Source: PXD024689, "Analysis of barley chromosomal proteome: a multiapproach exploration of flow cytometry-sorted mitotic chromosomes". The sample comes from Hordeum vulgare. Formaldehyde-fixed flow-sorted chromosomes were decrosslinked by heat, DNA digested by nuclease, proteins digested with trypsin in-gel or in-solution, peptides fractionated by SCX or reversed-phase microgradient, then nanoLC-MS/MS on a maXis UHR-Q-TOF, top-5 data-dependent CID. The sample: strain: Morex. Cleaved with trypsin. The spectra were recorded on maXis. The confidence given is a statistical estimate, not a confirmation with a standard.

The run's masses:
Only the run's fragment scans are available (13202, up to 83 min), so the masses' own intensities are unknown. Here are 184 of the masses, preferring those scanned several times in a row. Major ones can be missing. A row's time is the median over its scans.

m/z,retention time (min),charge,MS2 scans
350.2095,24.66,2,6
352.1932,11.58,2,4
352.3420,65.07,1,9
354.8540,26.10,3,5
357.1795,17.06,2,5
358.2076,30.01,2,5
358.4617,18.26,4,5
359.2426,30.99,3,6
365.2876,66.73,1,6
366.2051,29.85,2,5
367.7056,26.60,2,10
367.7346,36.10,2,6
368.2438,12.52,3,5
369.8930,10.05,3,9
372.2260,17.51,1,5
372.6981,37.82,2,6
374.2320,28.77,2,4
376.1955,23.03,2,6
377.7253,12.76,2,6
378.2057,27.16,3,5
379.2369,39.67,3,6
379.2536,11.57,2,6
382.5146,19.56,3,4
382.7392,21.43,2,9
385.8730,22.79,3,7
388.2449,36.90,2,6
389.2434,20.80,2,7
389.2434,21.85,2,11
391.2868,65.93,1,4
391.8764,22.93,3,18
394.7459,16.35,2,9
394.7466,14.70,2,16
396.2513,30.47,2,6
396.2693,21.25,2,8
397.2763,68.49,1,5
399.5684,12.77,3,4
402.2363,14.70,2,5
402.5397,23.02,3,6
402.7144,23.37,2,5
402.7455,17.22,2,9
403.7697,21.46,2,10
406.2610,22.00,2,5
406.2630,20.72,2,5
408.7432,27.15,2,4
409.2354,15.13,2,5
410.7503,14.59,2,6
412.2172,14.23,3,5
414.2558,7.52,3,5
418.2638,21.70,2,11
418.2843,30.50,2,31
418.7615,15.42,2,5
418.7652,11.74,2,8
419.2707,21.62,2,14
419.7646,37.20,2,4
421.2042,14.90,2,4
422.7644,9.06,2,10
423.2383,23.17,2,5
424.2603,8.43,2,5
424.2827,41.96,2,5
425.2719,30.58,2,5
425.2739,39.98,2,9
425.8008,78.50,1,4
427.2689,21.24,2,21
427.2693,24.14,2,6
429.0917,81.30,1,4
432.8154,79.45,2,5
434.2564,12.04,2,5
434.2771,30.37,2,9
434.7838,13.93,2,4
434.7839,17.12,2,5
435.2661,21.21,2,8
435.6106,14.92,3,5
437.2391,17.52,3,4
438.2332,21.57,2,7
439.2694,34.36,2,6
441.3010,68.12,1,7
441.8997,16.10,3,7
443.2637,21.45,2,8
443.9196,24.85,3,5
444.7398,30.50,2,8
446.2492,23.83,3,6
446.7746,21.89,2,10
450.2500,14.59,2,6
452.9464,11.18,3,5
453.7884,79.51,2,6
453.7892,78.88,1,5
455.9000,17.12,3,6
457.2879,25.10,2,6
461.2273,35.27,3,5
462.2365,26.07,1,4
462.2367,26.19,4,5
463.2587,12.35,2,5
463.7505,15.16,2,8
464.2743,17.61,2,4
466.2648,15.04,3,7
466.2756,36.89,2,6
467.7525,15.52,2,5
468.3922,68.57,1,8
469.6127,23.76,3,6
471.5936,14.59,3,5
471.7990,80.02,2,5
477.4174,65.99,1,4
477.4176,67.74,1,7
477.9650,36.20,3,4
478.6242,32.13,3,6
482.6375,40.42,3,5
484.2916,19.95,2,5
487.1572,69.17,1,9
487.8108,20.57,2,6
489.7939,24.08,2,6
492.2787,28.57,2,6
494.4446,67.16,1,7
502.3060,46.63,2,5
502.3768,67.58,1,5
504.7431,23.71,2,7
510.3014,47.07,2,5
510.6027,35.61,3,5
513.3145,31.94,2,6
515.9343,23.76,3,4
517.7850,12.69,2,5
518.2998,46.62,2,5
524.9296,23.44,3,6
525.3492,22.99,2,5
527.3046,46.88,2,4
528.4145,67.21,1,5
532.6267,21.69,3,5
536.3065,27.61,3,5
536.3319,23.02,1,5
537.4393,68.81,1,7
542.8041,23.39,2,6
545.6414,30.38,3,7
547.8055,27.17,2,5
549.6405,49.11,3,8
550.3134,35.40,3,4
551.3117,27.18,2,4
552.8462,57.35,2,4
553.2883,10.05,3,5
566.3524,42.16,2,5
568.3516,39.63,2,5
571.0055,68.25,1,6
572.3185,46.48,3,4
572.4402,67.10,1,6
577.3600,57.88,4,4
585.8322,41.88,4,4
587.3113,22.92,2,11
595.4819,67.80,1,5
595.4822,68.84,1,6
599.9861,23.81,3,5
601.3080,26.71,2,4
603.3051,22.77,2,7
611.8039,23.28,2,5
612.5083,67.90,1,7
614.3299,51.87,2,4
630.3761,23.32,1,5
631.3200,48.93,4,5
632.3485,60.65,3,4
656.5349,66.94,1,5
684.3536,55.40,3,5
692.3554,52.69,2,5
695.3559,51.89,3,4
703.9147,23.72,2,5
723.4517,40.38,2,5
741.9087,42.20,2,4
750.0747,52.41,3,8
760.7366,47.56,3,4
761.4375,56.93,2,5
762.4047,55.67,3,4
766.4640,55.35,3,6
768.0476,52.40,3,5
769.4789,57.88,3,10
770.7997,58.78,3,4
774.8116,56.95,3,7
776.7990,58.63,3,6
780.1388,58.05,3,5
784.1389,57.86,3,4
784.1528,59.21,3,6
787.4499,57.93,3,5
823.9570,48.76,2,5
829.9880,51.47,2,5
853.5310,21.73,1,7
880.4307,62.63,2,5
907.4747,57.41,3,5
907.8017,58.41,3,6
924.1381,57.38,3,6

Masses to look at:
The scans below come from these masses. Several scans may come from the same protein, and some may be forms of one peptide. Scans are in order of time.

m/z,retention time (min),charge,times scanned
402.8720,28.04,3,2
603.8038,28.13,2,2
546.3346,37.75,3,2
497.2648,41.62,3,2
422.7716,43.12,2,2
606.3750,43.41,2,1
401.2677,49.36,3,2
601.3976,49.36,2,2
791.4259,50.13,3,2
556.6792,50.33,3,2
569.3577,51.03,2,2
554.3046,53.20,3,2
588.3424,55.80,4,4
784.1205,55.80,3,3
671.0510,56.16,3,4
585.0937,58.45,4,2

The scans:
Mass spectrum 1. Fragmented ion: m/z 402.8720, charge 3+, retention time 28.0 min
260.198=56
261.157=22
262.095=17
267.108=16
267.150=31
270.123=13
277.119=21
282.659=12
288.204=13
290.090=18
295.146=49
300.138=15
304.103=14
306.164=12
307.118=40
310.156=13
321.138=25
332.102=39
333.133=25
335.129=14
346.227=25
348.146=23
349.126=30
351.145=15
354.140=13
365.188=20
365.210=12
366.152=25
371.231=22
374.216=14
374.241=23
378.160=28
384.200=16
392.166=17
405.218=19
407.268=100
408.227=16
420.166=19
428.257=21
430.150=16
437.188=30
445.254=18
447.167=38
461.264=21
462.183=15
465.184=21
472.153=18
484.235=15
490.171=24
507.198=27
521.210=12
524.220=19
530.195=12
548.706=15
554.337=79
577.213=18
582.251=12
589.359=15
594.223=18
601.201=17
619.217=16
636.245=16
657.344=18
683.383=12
Interpretation: NNHASEFFLK, 99%
From: Lipoxygenase (LOC123452148, F2CWD2)
Assignments:
260.198: y2
407.268: y3
554.337: y4
683.383: y5
366.152: b3
437.188: b4
524.220: b5
348.146: b3-H2O
349.126: b3-NH3
420.166: b4-NH3
507.198: b5-NH3
636.245: b6-NH3
392.166: b7-NH3++
408.227: FFL internal

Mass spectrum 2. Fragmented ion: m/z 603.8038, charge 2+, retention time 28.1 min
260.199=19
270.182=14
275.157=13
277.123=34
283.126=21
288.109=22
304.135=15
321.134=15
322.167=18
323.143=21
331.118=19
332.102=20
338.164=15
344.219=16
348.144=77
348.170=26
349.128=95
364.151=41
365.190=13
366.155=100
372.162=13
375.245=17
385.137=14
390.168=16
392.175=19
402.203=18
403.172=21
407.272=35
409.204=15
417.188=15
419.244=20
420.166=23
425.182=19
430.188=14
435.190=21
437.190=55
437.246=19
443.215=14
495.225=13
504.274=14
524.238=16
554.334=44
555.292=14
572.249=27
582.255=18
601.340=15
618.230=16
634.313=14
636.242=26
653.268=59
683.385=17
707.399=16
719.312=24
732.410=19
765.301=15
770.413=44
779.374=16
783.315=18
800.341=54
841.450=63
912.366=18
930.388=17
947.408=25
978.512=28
The same neutral mass as scan 1, at another charge and at about the same time. The peaks in common include that scan's b3, b4, y2, y3, y4 and y5.
Interpretation: NNHASEFFLK, 99%
From: Lipoxygenase (LOC123452148, F2CWD2)
Assignments:
260.199: y2
407.272: y3
554.334: y4
683.385: y5
770.413: y6
841.450: y7
978.512: y8
366.155: b3
437.190: b4
653.268: b6
800.341: b7
947.408: b8
348.144: b3-H2O
349.128: b3-NH3
420.166: b4-NH3
636.242: b6-NH3
783.315: b7-NH3
930.388: b8-NH3
338.164: a3
364.151: SEF internal
425.182: HASE internal
435.190: ASEF internal

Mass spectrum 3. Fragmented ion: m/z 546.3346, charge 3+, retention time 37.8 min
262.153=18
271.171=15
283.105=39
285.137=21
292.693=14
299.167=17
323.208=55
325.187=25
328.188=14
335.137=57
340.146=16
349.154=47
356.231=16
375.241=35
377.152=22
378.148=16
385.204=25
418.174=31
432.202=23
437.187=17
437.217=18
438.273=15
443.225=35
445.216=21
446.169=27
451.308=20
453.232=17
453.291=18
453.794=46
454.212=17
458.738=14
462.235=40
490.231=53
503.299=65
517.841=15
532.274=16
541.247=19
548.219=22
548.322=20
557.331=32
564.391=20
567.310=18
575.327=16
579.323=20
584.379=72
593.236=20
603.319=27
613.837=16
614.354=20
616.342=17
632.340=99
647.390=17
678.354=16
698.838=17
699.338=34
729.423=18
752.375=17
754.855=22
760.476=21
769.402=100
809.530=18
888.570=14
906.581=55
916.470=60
Interpretation: GGDFLLKPPKPQVIK, 90%
From: a variant or close relative of Lipoxygenase (LOC123452148, F2CWD2)
Assignments:
584.379: y5
292.693: y5++
809.530: y7
906.581: y8
453.794: y8++
517.841: y9++
377.152: b4
490.231: b5
603.319: b6
349.154: a4
462.235: a5

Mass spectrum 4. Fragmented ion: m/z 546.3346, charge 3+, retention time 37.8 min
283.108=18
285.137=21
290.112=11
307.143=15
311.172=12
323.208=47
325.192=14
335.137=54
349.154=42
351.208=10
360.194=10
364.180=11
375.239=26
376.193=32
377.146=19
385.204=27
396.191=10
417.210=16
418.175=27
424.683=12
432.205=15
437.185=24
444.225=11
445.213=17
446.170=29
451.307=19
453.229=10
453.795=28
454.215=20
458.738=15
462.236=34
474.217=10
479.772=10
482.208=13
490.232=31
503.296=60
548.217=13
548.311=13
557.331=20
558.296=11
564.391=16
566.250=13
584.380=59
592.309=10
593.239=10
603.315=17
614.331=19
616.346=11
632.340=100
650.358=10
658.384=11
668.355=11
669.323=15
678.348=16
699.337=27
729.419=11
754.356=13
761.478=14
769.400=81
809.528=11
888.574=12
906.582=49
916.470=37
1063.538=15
The same precursor as scan 3 and at about the same time. The peaks in common include scan 3's b4, b5, b6, y5, y7, y8 and y8++.
Interpretation: GGDFLLKPPKPQVIK, 90%
From: a variant or close relative of Lipoxygenase (LOC123452148, F2CWD2)
Assignments:
584.380: y5
809.528: y7
906.582: y8
453.795: y8++
377.146: b4
490.232: b5
603.315: b6
349.154: a4
462.236: a5

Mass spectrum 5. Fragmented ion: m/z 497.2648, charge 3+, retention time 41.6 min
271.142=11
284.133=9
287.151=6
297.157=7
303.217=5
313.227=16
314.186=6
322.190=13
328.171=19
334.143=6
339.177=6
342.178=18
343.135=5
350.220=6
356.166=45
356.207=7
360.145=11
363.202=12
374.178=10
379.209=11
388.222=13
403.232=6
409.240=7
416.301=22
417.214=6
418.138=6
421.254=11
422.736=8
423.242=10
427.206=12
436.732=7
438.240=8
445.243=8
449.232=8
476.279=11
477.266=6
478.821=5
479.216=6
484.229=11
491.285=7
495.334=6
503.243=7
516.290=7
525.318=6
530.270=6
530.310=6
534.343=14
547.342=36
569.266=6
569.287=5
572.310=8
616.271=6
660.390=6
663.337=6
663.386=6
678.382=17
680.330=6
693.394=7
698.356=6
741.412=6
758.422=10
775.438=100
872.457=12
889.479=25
Interpretation: EMLAGVNPMMIKR, 99%
From: Lipoxygenase (LOC123452148, F2CWD2)
Assignments:
303.217: y2
416.301: y3
547.342: y4
678.382: y5
775.438: y6
388.222: y6++
889.479: y7
445.243: y7++
374.178: b3
530.310: y4-NH3
872.457: y7-NH3
436.732: y7-NH3++
356.166: b3-H2O
427.206: b4-H2O
484.229: b5-H2O
271.142: GVN internal
342.178: AGVN internal
360.145: PMM internal

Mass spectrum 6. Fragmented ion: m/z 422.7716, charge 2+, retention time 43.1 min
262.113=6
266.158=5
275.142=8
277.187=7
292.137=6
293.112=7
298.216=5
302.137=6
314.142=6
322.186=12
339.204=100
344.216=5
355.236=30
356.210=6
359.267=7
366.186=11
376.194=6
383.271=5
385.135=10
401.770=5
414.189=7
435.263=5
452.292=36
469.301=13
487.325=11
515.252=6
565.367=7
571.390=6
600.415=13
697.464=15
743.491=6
Interpretation: FPLQLVK, 85%; alternatively none of these, 15%
From: Lipoxygenase (LOC123452148, F2CWD2)
Assignments:
359.267: y3
487.325: y4
600.415: y5
697.464: y6

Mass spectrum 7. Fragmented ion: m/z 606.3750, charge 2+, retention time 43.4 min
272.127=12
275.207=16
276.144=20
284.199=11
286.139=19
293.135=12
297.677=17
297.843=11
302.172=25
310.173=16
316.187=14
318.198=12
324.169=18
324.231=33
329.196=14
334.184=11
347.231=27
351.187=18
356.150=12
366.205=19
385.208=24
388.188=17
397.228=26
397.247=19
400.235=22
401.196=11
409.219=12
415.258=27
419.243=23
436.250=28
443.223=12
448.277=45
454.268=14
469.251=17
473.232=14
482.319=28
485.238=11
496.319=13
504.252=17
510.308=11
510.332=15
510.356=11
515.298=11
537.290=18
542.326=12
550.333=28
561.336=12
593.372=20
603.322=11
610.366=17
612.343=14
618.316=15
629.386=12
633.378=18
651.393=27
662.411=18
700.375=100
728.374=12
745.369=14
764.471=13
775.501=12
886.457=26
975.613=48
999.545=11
Interpretation: HVSLITITLSK, 99%
From: DNA/RNA-binding protein Alba-like domain-containing protein (LOC123426723, M0UVQ5)
Assignments:
347.231: y3
448.277: y4
662.411: y6
775.501: y7
975.613: y9
324.169: b3
550.333: b5
651.393: b6
764.471: b7
419.243: b4-H2O
633.378: b6-H2O
302.172: TLS internal
316.187: TIT internal
415.258: SLIT internal
Another precursor seems to contribute: LPLWPSAQAAR/2 at m/z 605.34, with b3 324.231, b4 510.308, y6 603.322, y7 700.375, y8 886.457, y9 999.545

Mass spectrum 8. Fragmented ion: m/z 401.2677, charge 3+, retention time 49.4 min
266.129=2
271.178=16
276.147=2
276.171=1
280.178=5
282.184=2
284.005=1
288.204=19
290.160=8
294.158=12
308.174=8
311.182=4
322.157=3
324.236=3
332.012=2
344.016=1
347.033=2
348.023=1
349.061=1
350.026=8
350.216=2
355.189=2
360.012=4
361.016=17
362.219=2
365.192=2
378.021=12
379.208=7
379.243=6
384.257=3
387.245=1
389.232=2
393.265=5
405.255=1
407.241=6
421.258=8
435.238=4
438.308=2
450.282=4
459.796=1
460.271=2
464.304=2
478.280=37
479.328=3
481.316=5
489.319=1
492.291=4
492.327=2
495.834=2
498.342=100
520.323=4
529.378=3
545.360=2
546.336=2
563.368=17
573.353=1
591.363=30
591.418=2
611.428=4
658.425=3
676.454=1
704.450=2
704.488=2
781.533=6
Interpretation: ALVHGIIPILR, 99%
From: a variant or close relative of Lipoxygenase (LOC123452148, F2CWD2)
Assignments:
288.204: y2
498.342: y4
611.428: y5
781.533: y7
459.796: y8++
421.258: b4
478.280: b5
591.363: b6
704.450: b7
271.178: y2-NH3
481.316: y4-NH3
460.271: b5-H2O
573.353: b6-H2O
393.265: a4
450.282: a5
563.368: a6
676.454: a7
294.158: VHG internal
308.174: HGI internal
407.241: LVHG internal

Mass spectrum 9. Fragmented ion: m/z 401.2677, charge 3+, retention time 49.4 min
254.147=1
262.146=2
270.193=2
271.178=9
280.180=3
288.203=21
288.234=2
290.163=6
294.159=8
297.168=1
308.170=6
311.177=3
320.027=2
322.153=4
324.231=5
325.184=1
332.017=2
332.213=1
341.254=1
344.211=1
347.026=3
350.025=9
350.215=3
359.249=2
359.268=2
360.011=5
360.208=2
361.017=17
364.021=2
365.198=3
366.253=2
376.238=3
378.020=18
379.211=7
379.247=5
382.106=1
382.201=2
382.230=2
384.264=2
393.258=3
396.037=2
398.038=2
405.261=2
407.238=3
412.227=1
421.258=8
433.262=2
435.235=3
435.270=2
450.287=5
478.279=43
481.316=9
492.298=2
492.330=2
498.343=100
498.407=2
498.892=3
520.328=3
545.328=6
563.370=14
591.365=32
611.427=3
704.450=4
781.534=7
The same precursor as scan 8 and at about the same time. Shared peaks include that scan's b4, b5, b6, b7, y2, y4, y5 and y7.
Interpretation: ALVHGIIPILR, 99%
From: a variant or close relative of Lipoxygenase (LOC123452148, F2CWD2)
Assignments:
288.203: y2
498.343: y4
611.427: y5
781.534: y7
421.258: b4
478.279: b5
591.365: b6
704.450: b7
270.193: y2-H2O
271.178: y2-NH3
384.264: y3-NH3
481.316: y4-NH3
450.287: a5
563.370: a6
294.159: VHG internal
324.231: IIP internal

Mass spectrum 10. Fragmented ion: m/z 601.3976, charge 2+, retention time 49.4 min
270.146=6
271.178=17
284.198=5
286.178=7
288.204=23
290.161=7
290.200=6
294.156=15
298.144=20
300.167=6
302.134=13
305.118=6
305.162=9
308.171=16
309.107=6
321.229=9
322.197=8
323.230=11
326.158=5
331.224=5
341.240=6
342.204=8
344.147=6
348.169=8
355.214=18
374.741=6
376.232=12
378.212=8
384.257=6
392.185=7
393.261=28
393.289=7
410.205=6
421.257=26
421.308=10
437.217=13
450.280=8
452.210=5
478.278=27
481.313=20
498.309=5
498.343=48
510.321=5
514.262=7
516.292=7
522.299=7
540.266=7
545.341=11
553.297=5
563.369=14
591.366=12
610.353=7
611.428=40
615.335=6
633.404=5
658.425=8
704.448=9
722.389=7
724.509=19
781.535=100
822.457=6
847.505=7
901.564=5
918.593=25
The same neutral mass as scan 8, in a different charge state and at about the same time. Recurring here: scan 8's b4, b5, b6, b7, y2, y4, y5 and y7.
Interpretation: ALVHGIIPILR, 99%
From: a variant or close relative of Lipoxygenase (LOC123452148, F2CWD2)
Assignments:
288.204: y2
498.343: y4
611.428: y5
724.509: y6
781.535: y7
918.593: y8
284.198: b3
421.257: b4
478.278: b5
591.366: b6
704.448: b7
271.178: y2-NH3
481.313: y4-NH3
901.564: y8-NH3
393.261: a4
563.369: a6
294.156: VHG internal
308.171: HGI internal

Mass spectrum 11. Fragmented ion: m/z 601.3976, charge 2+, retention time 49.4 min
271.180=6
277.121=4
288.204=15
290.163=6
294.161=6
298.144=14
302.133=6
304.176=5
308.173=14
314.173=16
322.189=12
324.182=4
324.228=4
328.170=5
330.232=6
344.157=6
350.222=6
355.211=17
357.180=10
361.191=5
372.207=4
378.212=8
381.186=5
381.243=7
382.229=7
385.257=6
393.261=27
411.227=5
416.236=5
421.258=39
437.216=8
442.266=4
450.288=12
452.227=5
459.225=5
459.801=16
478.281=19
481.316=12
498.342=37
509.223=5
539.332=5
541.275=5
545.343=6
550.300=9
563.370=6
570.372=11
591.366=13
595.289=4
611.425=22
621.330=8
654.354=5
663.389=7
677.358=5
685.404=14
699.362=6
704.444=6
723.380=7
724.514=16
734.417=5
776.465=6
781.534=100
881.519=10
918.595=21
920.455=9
Same precursor as scan 10 and at about the same time. The peaks in common include that scan's b6, b7, y2, y4, y5, y6, y7 and y8.
Interpretation: ALVHGIIPILR, 99%
From: a variant or close relative of Lipoxygenase (LOC123452148, F2CWD2)
Assignments:
288.204: y2
498.342: y4
611.425: y5
724.514: y6
781.534: y7
918.595: y8
459.801: y8++
421.258: b4
478.281: b5
591.366: b6
704.444: b7
271.180: y2-NH3
481.316: y4-NH3
393.261: a4
450.288: a5
563.370: a6
308.173: HGI internal
324.228: IIP internal
350.222: LVH internal

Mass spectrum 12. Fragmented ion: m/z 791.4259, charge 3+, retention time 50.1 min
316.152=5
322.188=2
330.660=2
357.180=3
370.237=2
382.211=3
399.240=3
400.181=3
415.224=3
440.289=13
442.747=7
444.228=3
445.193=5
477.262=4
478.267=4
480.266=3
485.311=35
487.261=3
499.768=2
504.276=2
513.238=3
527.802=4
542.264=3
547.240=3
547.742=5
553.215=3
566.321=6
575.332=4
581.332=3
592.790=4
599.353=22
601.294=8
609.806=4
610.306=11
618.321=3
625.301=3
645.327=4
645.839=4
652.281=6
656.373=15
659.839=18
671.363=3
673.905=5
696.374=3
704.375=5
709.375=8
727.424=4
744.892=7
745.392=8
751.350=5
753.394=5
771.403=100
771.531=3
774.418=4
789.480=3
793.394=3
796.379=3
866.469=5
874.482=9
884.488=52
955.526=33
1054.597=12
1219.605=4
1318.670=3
Interpretation: FGTRLEGIESEVVALN[+0.9840]GNPQLK, 99%
From: a variant or close relative of Lipoxygenase (LOC123452148, F2CWD2)
Assignments:
485.311: y4
599.353: y5
656.373: y6
771.403: y7
884.488: y8
442.747: y8++
955.526: y9
478.267: y9++
1054.597: y10
527.802: y10++
575.332: b5
704.375: b6
874.482: b8
1219.605: b11
610.306: b11++
1318.670: b12
659.839: b12++
709.375: b13++
744.892: b14++
601.294: b11-H2O++
316.152: SEV internal
357.180: ALN[+0.9840]G internal
399.240: RLE internal
415.224: SEVV internal
445.193: ESEV internal
745.392: b14++ 13C

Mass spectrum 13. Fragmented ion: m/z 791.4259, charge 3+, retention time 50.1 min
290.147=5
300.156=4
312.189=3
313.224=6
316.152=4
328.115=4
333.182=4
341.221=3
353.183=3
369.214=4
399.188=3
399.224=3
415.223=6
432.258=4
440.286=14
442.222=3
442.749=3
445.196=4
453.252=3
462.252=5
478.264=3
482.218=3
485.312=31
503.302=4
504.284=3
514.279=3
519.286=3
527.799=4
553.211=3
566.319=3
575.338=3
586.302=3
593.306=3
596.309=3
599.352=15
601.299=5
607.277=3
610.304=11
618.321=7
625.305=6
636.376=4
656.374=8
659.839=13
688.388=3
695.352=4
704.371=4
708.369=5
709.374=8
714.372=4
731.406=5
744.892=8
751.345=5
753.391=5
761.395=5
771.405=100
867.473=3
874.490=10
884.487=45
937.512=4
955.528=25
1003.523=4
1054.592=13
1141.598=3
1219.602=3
The same precursor as scan 12 and at about the same time. Shared peaks include scan 12's y6, y7, y8, y8++, y9, y9++, y10 and y10++.
Interpretation: FGTRLEGIESEVVALN[+0.9840]GNPQLK, 98%
From: a variant or close relative of Lipoxygenase (LOC123452148, F2CWD2)
Assignments:
485.312: y4
599.352: y5
656.374: y6
771.405: y7
884.487: y8
442.749: y8++
955.528: y9
478.264: y9++
1054.592: y10
527.799: y10++
462.252: b4
575.338: b5
704.371: b6
761.395: b7
874.490: b8
1003.523: b9
1219.602: b11
610.304: b11++
659.839: b12++
709.374: b13++
744.892: b14++
867.473: y8-NH3
519.286: y10-NH3++
601.299: b11-H2O++
300.156: LEG internal
316.152: SEV internal
399.224: EVVA internal
415.223: SEVV internal
445.196: ESEV internal

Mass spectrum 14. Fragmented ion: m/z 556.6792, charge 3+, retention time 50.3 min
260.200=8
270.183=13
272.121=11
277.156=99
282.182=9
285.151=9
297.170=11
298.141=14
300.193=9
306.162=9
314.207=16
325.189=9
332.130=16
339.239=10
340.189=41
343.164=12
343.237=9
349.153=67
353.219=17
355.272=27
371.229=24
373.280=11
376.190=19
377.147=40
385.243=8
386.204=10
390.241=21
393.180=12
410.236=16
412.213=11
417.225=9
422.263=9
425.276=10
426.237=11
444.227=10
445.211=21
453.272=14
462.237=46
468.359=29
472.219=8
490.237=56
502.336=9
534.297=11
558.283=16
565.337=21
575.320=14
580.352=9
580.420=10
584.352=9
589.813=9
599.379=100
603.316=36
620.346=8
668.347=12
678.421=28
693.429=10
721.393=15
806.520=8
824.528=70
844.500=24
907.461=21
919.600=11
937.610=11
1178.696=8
Interpretation: GGDFLLKLPKPEIIK, 99%
From: Lipoxygenase (LOC123452148, F2CWD2)
Assignments:
260.200: y2
373.280: y3
599.379: y5
300.193: y5++
824.528: y7
937.610: y8
377.147: b4
603.316: b6
844.500: b8
355.272: y3-H2O
806.520: y7-H2O
919.600: y8-H2O
472.219: b5-H2O
349.153: a4
575.320: a6
339.239: KLP internal
340.189: PEI internal
376.190: DFL internal
453.272: PEII internal
468.359: LLKL internal
565.337: PKPEI internal
678.421: PKPEII internal

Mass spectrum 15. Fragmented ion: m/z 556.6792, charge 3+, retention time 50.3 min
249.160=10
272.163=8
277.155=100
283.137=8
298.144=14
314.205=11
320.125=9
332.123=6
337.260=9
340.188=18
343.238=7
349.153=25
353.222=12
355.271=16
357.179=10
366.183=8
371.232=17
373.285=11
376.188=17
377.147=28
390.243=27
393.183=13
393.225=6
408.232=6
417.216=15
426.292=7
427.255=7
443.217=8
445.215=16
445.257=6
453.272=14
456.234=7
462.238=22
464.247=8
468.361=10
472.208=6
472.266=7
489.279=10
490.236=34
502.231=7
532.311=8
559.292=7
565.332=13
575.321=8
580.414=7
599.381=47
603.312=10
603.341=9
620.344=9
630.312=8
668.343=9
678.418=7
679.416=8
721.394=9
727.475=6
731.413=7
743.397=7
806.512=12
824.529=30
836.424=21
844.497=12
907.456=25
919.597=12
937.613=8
The same precursor as scan 14 and at about the same time. Shared peaks include that scan's b4, b6, b8, y3, y5, y7 and y8.
Interpretation: GGDFLLKLPKPEIIK, 99%
From: Lipoxygenase (LOC123452148, F2CWD2)
Assignments:
373.285: y3
599.381: y5
727.475: y6
824.529: y7
937.613: y8
377.147: b4
490.236: b5
603.312: b6
731.413: b7
844.497: b8
355.271: y3-H2O
806.512: y7-H2O
919.597: y8-H2O
349.153: a4
462.238: a5
575.321: a6
320.125: GDF internal
340.188: PEI internal
376.188: DFL internal
453.272: PEII internal
678.418: PKPEII internal

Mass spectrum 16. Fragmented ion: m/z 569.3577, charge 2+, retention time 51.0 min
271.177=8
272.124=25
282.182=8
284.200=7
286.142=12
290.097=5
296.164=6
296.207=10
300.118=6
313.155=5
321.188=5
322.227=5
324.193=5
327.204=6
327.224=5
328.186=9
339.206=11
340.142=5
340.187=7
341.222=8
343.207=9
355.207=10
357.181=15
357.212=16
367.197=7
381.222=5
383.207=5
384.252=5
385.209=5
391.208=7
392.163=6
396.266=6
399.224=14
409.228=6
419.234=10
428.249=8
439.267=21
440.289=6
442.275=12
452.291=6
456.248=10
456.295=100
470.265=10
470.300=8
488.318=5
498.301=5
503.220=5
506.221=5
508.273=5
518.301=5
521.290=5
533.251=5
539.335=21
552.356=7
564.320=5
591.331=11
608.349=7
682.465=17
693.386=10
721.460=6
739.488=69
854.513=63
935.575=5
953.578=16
Interpretation: ALVDGIIPAIR, 99%
From: Lipoxygenase (LOC123452148, F2CWD2)
Assignments:
456.295: y4
682.465: y6
739.488: y7
854.513: y8
953.578: y9
284.200: b3
399.224: b4
456.248: b5
271.177: y2-NH3
439.267: y4-NH3
552.356: y5-NH3
935.575: y9-H2O
272.124: VDG internal
282.182: IPA internal
286.142: DGI internal
328.186: LVD internal
385.209: LVDG internal

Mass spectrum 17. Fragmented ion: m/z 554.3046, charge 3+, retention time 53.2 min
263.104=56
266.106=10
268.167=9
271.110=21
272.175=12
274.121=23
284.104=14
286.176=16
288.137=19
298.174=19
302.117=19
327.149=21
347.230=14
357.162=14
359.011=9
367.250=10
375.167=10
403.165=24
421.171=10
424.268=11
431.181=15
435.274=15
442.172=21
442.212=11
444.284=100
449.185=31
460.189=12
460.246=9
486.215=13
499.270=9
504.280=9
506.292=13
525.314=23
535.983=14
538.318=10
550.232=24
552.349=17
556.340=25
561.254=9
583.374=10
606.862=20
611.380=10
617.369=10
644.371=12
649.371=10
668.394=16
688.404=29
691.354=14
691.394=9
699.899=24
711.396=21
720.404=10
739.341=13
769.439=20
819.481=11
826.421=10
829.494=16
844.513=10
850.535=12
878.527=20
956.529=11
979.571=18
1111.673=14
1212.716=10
Interpretation: FDWTGPLRPFPISK, 99%
From: Methionine aminopeptidase (LOC123434591, A0A287FFP0)
Assignments:
347.230: y3
444.284: y4
688.404: y6
844.513: y7
1111.673: y10
556.340: y10++
1212.716: y11
606.862: y11++
699.899: y12++
263.104: b2
449.185: b3
550.232: b4
691.394: y12-NH3++
268.167: GPL internal
367.250: PLR internal
403.165: DWT internal
424.268: GPLR internal
442.212: WTGP internal

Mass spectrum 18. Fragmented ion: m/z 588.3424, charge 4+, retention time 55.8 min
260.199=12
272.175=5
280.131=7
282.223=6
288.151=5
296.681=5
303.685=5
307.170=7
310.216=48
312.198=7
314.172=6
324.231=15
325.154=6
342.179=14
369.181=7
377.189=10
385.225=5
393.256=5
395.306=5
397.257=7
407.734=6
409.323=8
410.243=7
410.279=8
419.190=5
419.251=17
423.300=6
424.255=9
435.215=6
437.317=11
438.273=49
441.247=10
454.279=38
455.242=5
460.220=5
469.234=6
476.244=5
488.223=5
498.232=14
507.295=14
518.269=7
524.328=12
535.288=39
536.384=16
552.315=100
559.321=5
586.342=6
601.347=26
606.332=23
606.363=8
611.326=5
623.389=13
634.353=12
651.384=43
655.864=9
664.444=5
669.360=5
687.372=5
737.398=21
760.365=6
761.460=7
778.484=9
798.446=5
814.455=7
Interpretation: LLPLVQNVYVPRDELFGHLK, 99%
From: Lipoxygenase (LOC123452148, F2CWD2)
Assignments:
260.199: y2
397.257: y3
454.279: y4
601.347: y5
606.332: y10++
655.864: y11++
737.398: y12++
324.231: b3
437.317: b4
536.384: b5
664.444: b6
778.484: b7
761.460: b7-NH3
310.216: PLV internal
342.179: VQN internal
423.300: LPLV internal
438.273: PLVQ internal
441.247: VQNV internal
455.242: LFGH internal
498.232: PRDE internal
552.315: PLVQN internal
651.384: PLVQNV internal

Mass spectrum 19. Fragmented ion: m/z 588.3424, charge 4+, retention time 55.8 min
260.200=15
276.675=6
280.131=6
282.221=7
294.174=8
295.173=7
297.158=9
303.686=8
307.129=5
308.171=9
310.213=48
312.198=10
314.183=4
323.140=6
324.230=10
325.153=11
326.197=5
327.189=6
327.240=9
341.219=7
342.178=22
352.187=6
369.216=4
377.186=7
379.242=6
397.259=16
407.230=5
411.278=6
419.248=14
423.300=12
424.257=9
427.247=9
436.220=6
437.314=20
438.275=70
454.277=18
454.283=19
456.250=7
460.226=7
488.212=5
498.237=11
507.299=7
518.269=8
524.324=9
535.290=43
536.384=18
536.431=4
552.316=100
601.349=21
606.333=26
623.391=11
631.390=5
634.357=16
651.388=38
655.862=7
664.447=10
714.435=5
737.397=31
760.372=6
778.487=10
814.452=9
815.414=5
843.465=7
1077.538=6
Same precursor as scan 18 and at about the same time. The peaks in common include scan 18's b7, y2, y3, y4, y5, y10++, y11++ and y12++.
Interpretation: LLPLVQNVYVPRDELFGHLK, 99%
From: Lipoxygenase (LOC123452148, F2CWD2)
Assignments:
260.200: y2
397.259: y3
454.277: y4
601.349: y5
714.435: y6
843.465: y7
606.333: y10++
655.862: y11++
737.397: y12++
324.230: b3
437.314: b4
536.384: b5
664.447: b6
778.487: b7
310.213: PLV internal
341.219: LVQ internal
342.178: VQN internal
377.186: NVY internal
423.300: LPLV internal
438.275: PLVQ internal
498.237: PRDE internal
552.316: PLVQN internal
651.388: PLVQNV internal

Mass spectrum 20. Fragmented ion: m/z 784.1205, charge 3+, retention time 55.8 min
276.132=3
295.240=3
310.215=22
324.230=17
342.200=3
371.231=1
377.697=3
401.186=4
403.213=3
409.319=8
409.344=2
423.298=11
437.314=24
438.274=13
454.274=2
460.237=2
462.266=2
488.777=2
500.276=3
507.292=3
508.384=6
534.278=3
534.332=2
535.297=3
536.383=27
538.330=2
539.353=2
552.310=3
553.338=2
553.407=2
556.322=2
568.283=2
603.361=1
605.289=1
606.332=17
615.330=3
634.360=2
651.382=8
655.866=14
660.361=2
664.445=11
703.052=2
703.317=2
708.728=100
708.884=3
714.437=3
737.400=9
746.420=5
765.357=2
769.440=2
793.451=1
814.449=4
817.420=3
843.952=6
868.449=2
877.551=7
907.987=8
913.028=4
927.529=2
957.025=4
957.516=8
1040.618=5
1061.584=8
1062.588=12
The same neutral mass as scan 18, in a different charge state and at about the same time. Shared peaks include that scan's b3, b4, b5, b6, y4, y10++, y11++ and y12++.
Interpretation: LLPLVQNVYVPRDELFGHLK, 99%
From: Lipoxygenase (LOC123452148, F2CWD2)
Assignments:
454.274: y4
714.437: y6
606.332: y10++
655.866: y11++
737.400: y12++
843.952: y14++
907.987: y15++
957.516: y16++
1062.588: y18++
708.728: y18+++
746.420: y19+++
324.230: b3
437.314: b4
536.383: b5
664.445: b6
877.551: b8
1040.618: b9
409.319: a4
508.384: a5
310.215: PLV internal
423.298: LPLV internal
438.274: PLVQ internal
651.382: PLVQNV internal

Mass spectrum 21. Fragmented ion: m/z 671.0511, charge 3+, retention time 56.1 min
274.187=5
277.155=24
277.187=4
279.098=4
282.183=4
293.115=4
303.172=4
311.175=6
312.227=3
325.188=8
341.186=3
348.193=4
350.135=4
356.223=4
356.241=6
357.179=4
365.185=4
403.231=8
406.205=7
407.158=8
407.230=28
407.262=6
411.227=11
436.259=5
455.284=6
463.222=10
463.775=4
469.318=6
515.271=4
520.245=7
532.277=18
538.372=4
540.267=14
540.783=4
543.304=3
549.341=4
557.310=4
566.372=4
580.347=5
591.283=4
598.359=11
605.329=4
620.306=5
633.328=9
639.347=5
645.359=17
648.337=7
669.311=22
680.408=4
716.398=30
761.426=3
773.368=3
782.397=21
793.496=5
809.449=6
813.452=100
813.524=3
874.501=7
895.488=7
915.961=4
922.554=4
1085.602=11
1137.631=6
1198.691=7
Interpretation: LYEGGIKLPNIPALEEVR, 99%
From: Lipoxygenase (LOC123452148, F2CWD2)
Assignments:
274.187: y2
403.231: y3
532.277: y4
645.359: y5
716.398: y6
813.452: y7
407.230: y7++
463.775: y8++
1137.631: y10
277.155: b2
406.205: b3
463.222: b4
520.245: b5
633.328: b6
761.426: b7
874.501: b8
1085.602: b10
543.304: b10++
1198.691: b11
605.329: a6
282.183: IPA internal
293.115: YE internal
325.188: LPN internal
350.135: YEG internal
357.179: EGGI internal
407.158: YEGG internal
411.227: PALE internal
540.267: PALEE internal

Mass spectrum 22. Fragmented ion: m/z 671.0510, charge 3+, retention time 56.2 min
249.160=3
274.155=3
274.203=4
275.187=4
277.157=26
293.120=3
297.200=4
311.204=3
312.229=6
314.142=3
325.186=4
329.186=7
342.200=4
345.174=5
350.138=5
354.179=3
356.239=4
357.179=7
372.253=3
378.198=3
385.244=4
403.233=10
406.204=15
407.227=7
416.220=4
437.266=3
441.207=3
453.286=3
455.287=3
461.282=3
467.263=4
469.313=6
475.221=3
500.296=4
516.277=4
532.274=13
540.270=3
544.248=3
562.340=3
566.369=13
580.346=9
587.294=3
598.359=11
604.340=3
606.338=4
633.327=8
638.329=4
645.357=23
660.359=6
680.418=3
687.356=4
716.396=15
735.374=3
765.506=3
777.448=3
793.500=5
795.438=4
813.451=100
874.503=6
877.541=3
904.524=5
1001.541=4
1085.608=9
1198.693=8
Same precursor as scan 21 and at about the same time. Recurring here: scan 21's b10, b11, y3, y4, y5, y6, y7 and y7++.
Interpretation: LYEGGIKLPNIPALEEVR, 99%
From: Lipoxygenase (LOC123452148, F2CWD2)
Assignments:
403.233: y3
532.274: y4
645.357: y5
716.396: y6
813.451: y7
407.227: y7++
277.157: b2
406.204: b3
633.327: b6
874.503: b8
1085.608: b10
1198.693: b11
795.438: y7-H2O
249.160: a2
378.198: a3
325.186: LPN internal
350.138: YEG internal
357.179: EGGI internal
453.286: KLPN internal
540.270: PALEE internal

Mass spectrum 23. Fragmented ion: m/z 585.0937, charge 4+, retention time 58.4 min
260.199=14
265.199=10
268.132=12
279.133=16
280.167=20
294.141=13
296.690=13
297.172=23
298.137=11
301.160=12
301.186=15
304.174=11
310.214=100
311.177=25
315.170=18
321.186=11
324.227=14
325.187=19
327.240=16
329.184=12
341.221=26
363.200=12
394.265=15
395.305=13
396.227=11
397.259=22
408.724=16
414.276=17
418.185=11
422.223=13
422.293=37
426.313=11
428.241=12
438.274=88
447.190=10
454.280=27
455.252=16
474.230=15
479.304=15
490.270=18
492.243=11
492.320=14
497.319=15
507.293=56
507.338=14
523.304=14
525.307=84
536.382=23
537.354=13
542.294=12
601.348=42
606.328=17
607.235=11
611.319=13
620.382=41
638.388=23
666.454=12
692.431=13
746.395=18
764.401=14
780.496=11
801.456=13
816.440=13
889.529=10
Interpretation: LLPLVQSIYVPRDELFGHLK, 90%
From: a variant or close relative of Lipoxygenase (LOC123452148, F2CWD2)
Assignments:
260.199: y2
397.259: y3
454.280: y4
601.348: y5
606.328: y10++
324.227: b3
536.382: b5

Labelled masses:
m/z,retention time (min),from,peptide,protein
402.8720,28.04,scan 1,NNHASEFFLK,Lipoxygenase (F2CWD2)
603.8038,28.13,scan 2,NNHASEFFLK,Lipoxygenase (F2CWD2)
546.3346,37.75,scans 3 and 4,GGDFLLKPPKPQVIK,a variant or close relative of Lipoxygenase (F2CWD2)
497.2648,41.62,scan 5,EMLAGVNPMMIKR,Lipoxygenase (F2CWD2)
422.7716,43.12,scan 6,FPLQLVK,Lipoxygenase (F2CWD2)
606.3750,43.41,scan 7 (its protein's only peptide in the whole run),HVSLITITLSK,DNA/RNA-binding protein Alba-like domain-containing protein (M0UVQ5) (rests on one peptide)
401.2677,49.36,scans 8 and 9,ALVHGIIPILR,a variant or close relative of Lipoxygenase (F2CWD2)
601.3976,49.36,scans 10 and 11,ALVHGIIPILR,a variant or close relative of Lipoxygenase (F2CWD2)
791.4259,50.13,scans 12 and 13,FGTRLEGIESEVVALN[+0.9840]GNPQLK,a variant or close relative of Lipoxygenase (F2CWD2)
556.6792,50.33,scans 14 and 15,GGDFLLKLPKPEIIK,Lipoxygenase (F2CWD2)
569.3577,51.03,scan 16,ALVDGIIPAIR,Lipoxygenase (F2CWD2)
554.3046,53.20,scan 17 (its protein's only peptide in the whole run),FDWTGPLRPFPISK,Methionine aminopeptidase (A0A287FFP0) (rests on one peptide)
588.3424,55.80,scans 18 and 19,LLPLVQNVYVPRDELFGHLK,Lipoxygenase (F2CWD2)
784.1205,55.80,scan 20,LLPLVQNVYVPRDELFGHLK,Lipoxygenase (F2CWD2)
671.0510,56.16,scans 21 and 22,LYEGGIKLPNIPALEEVR,Lipoxygenase (F2CWD2)
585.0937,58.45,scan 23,LLPLVQSIYVPRDELFGHLK,a variant or close relative of Lipoxygenase (F2CWD2)

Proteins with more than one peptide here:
- Scans 1, 2, 3, 4, 5, 6, 8, 9, 10, 11, 12, 13, 14, 15, 16, 18, 19, 20, 21, 22 and 23: 11 peptides of Lipoxygenase (LOC123452148, F2CWD2) or of its close relatives.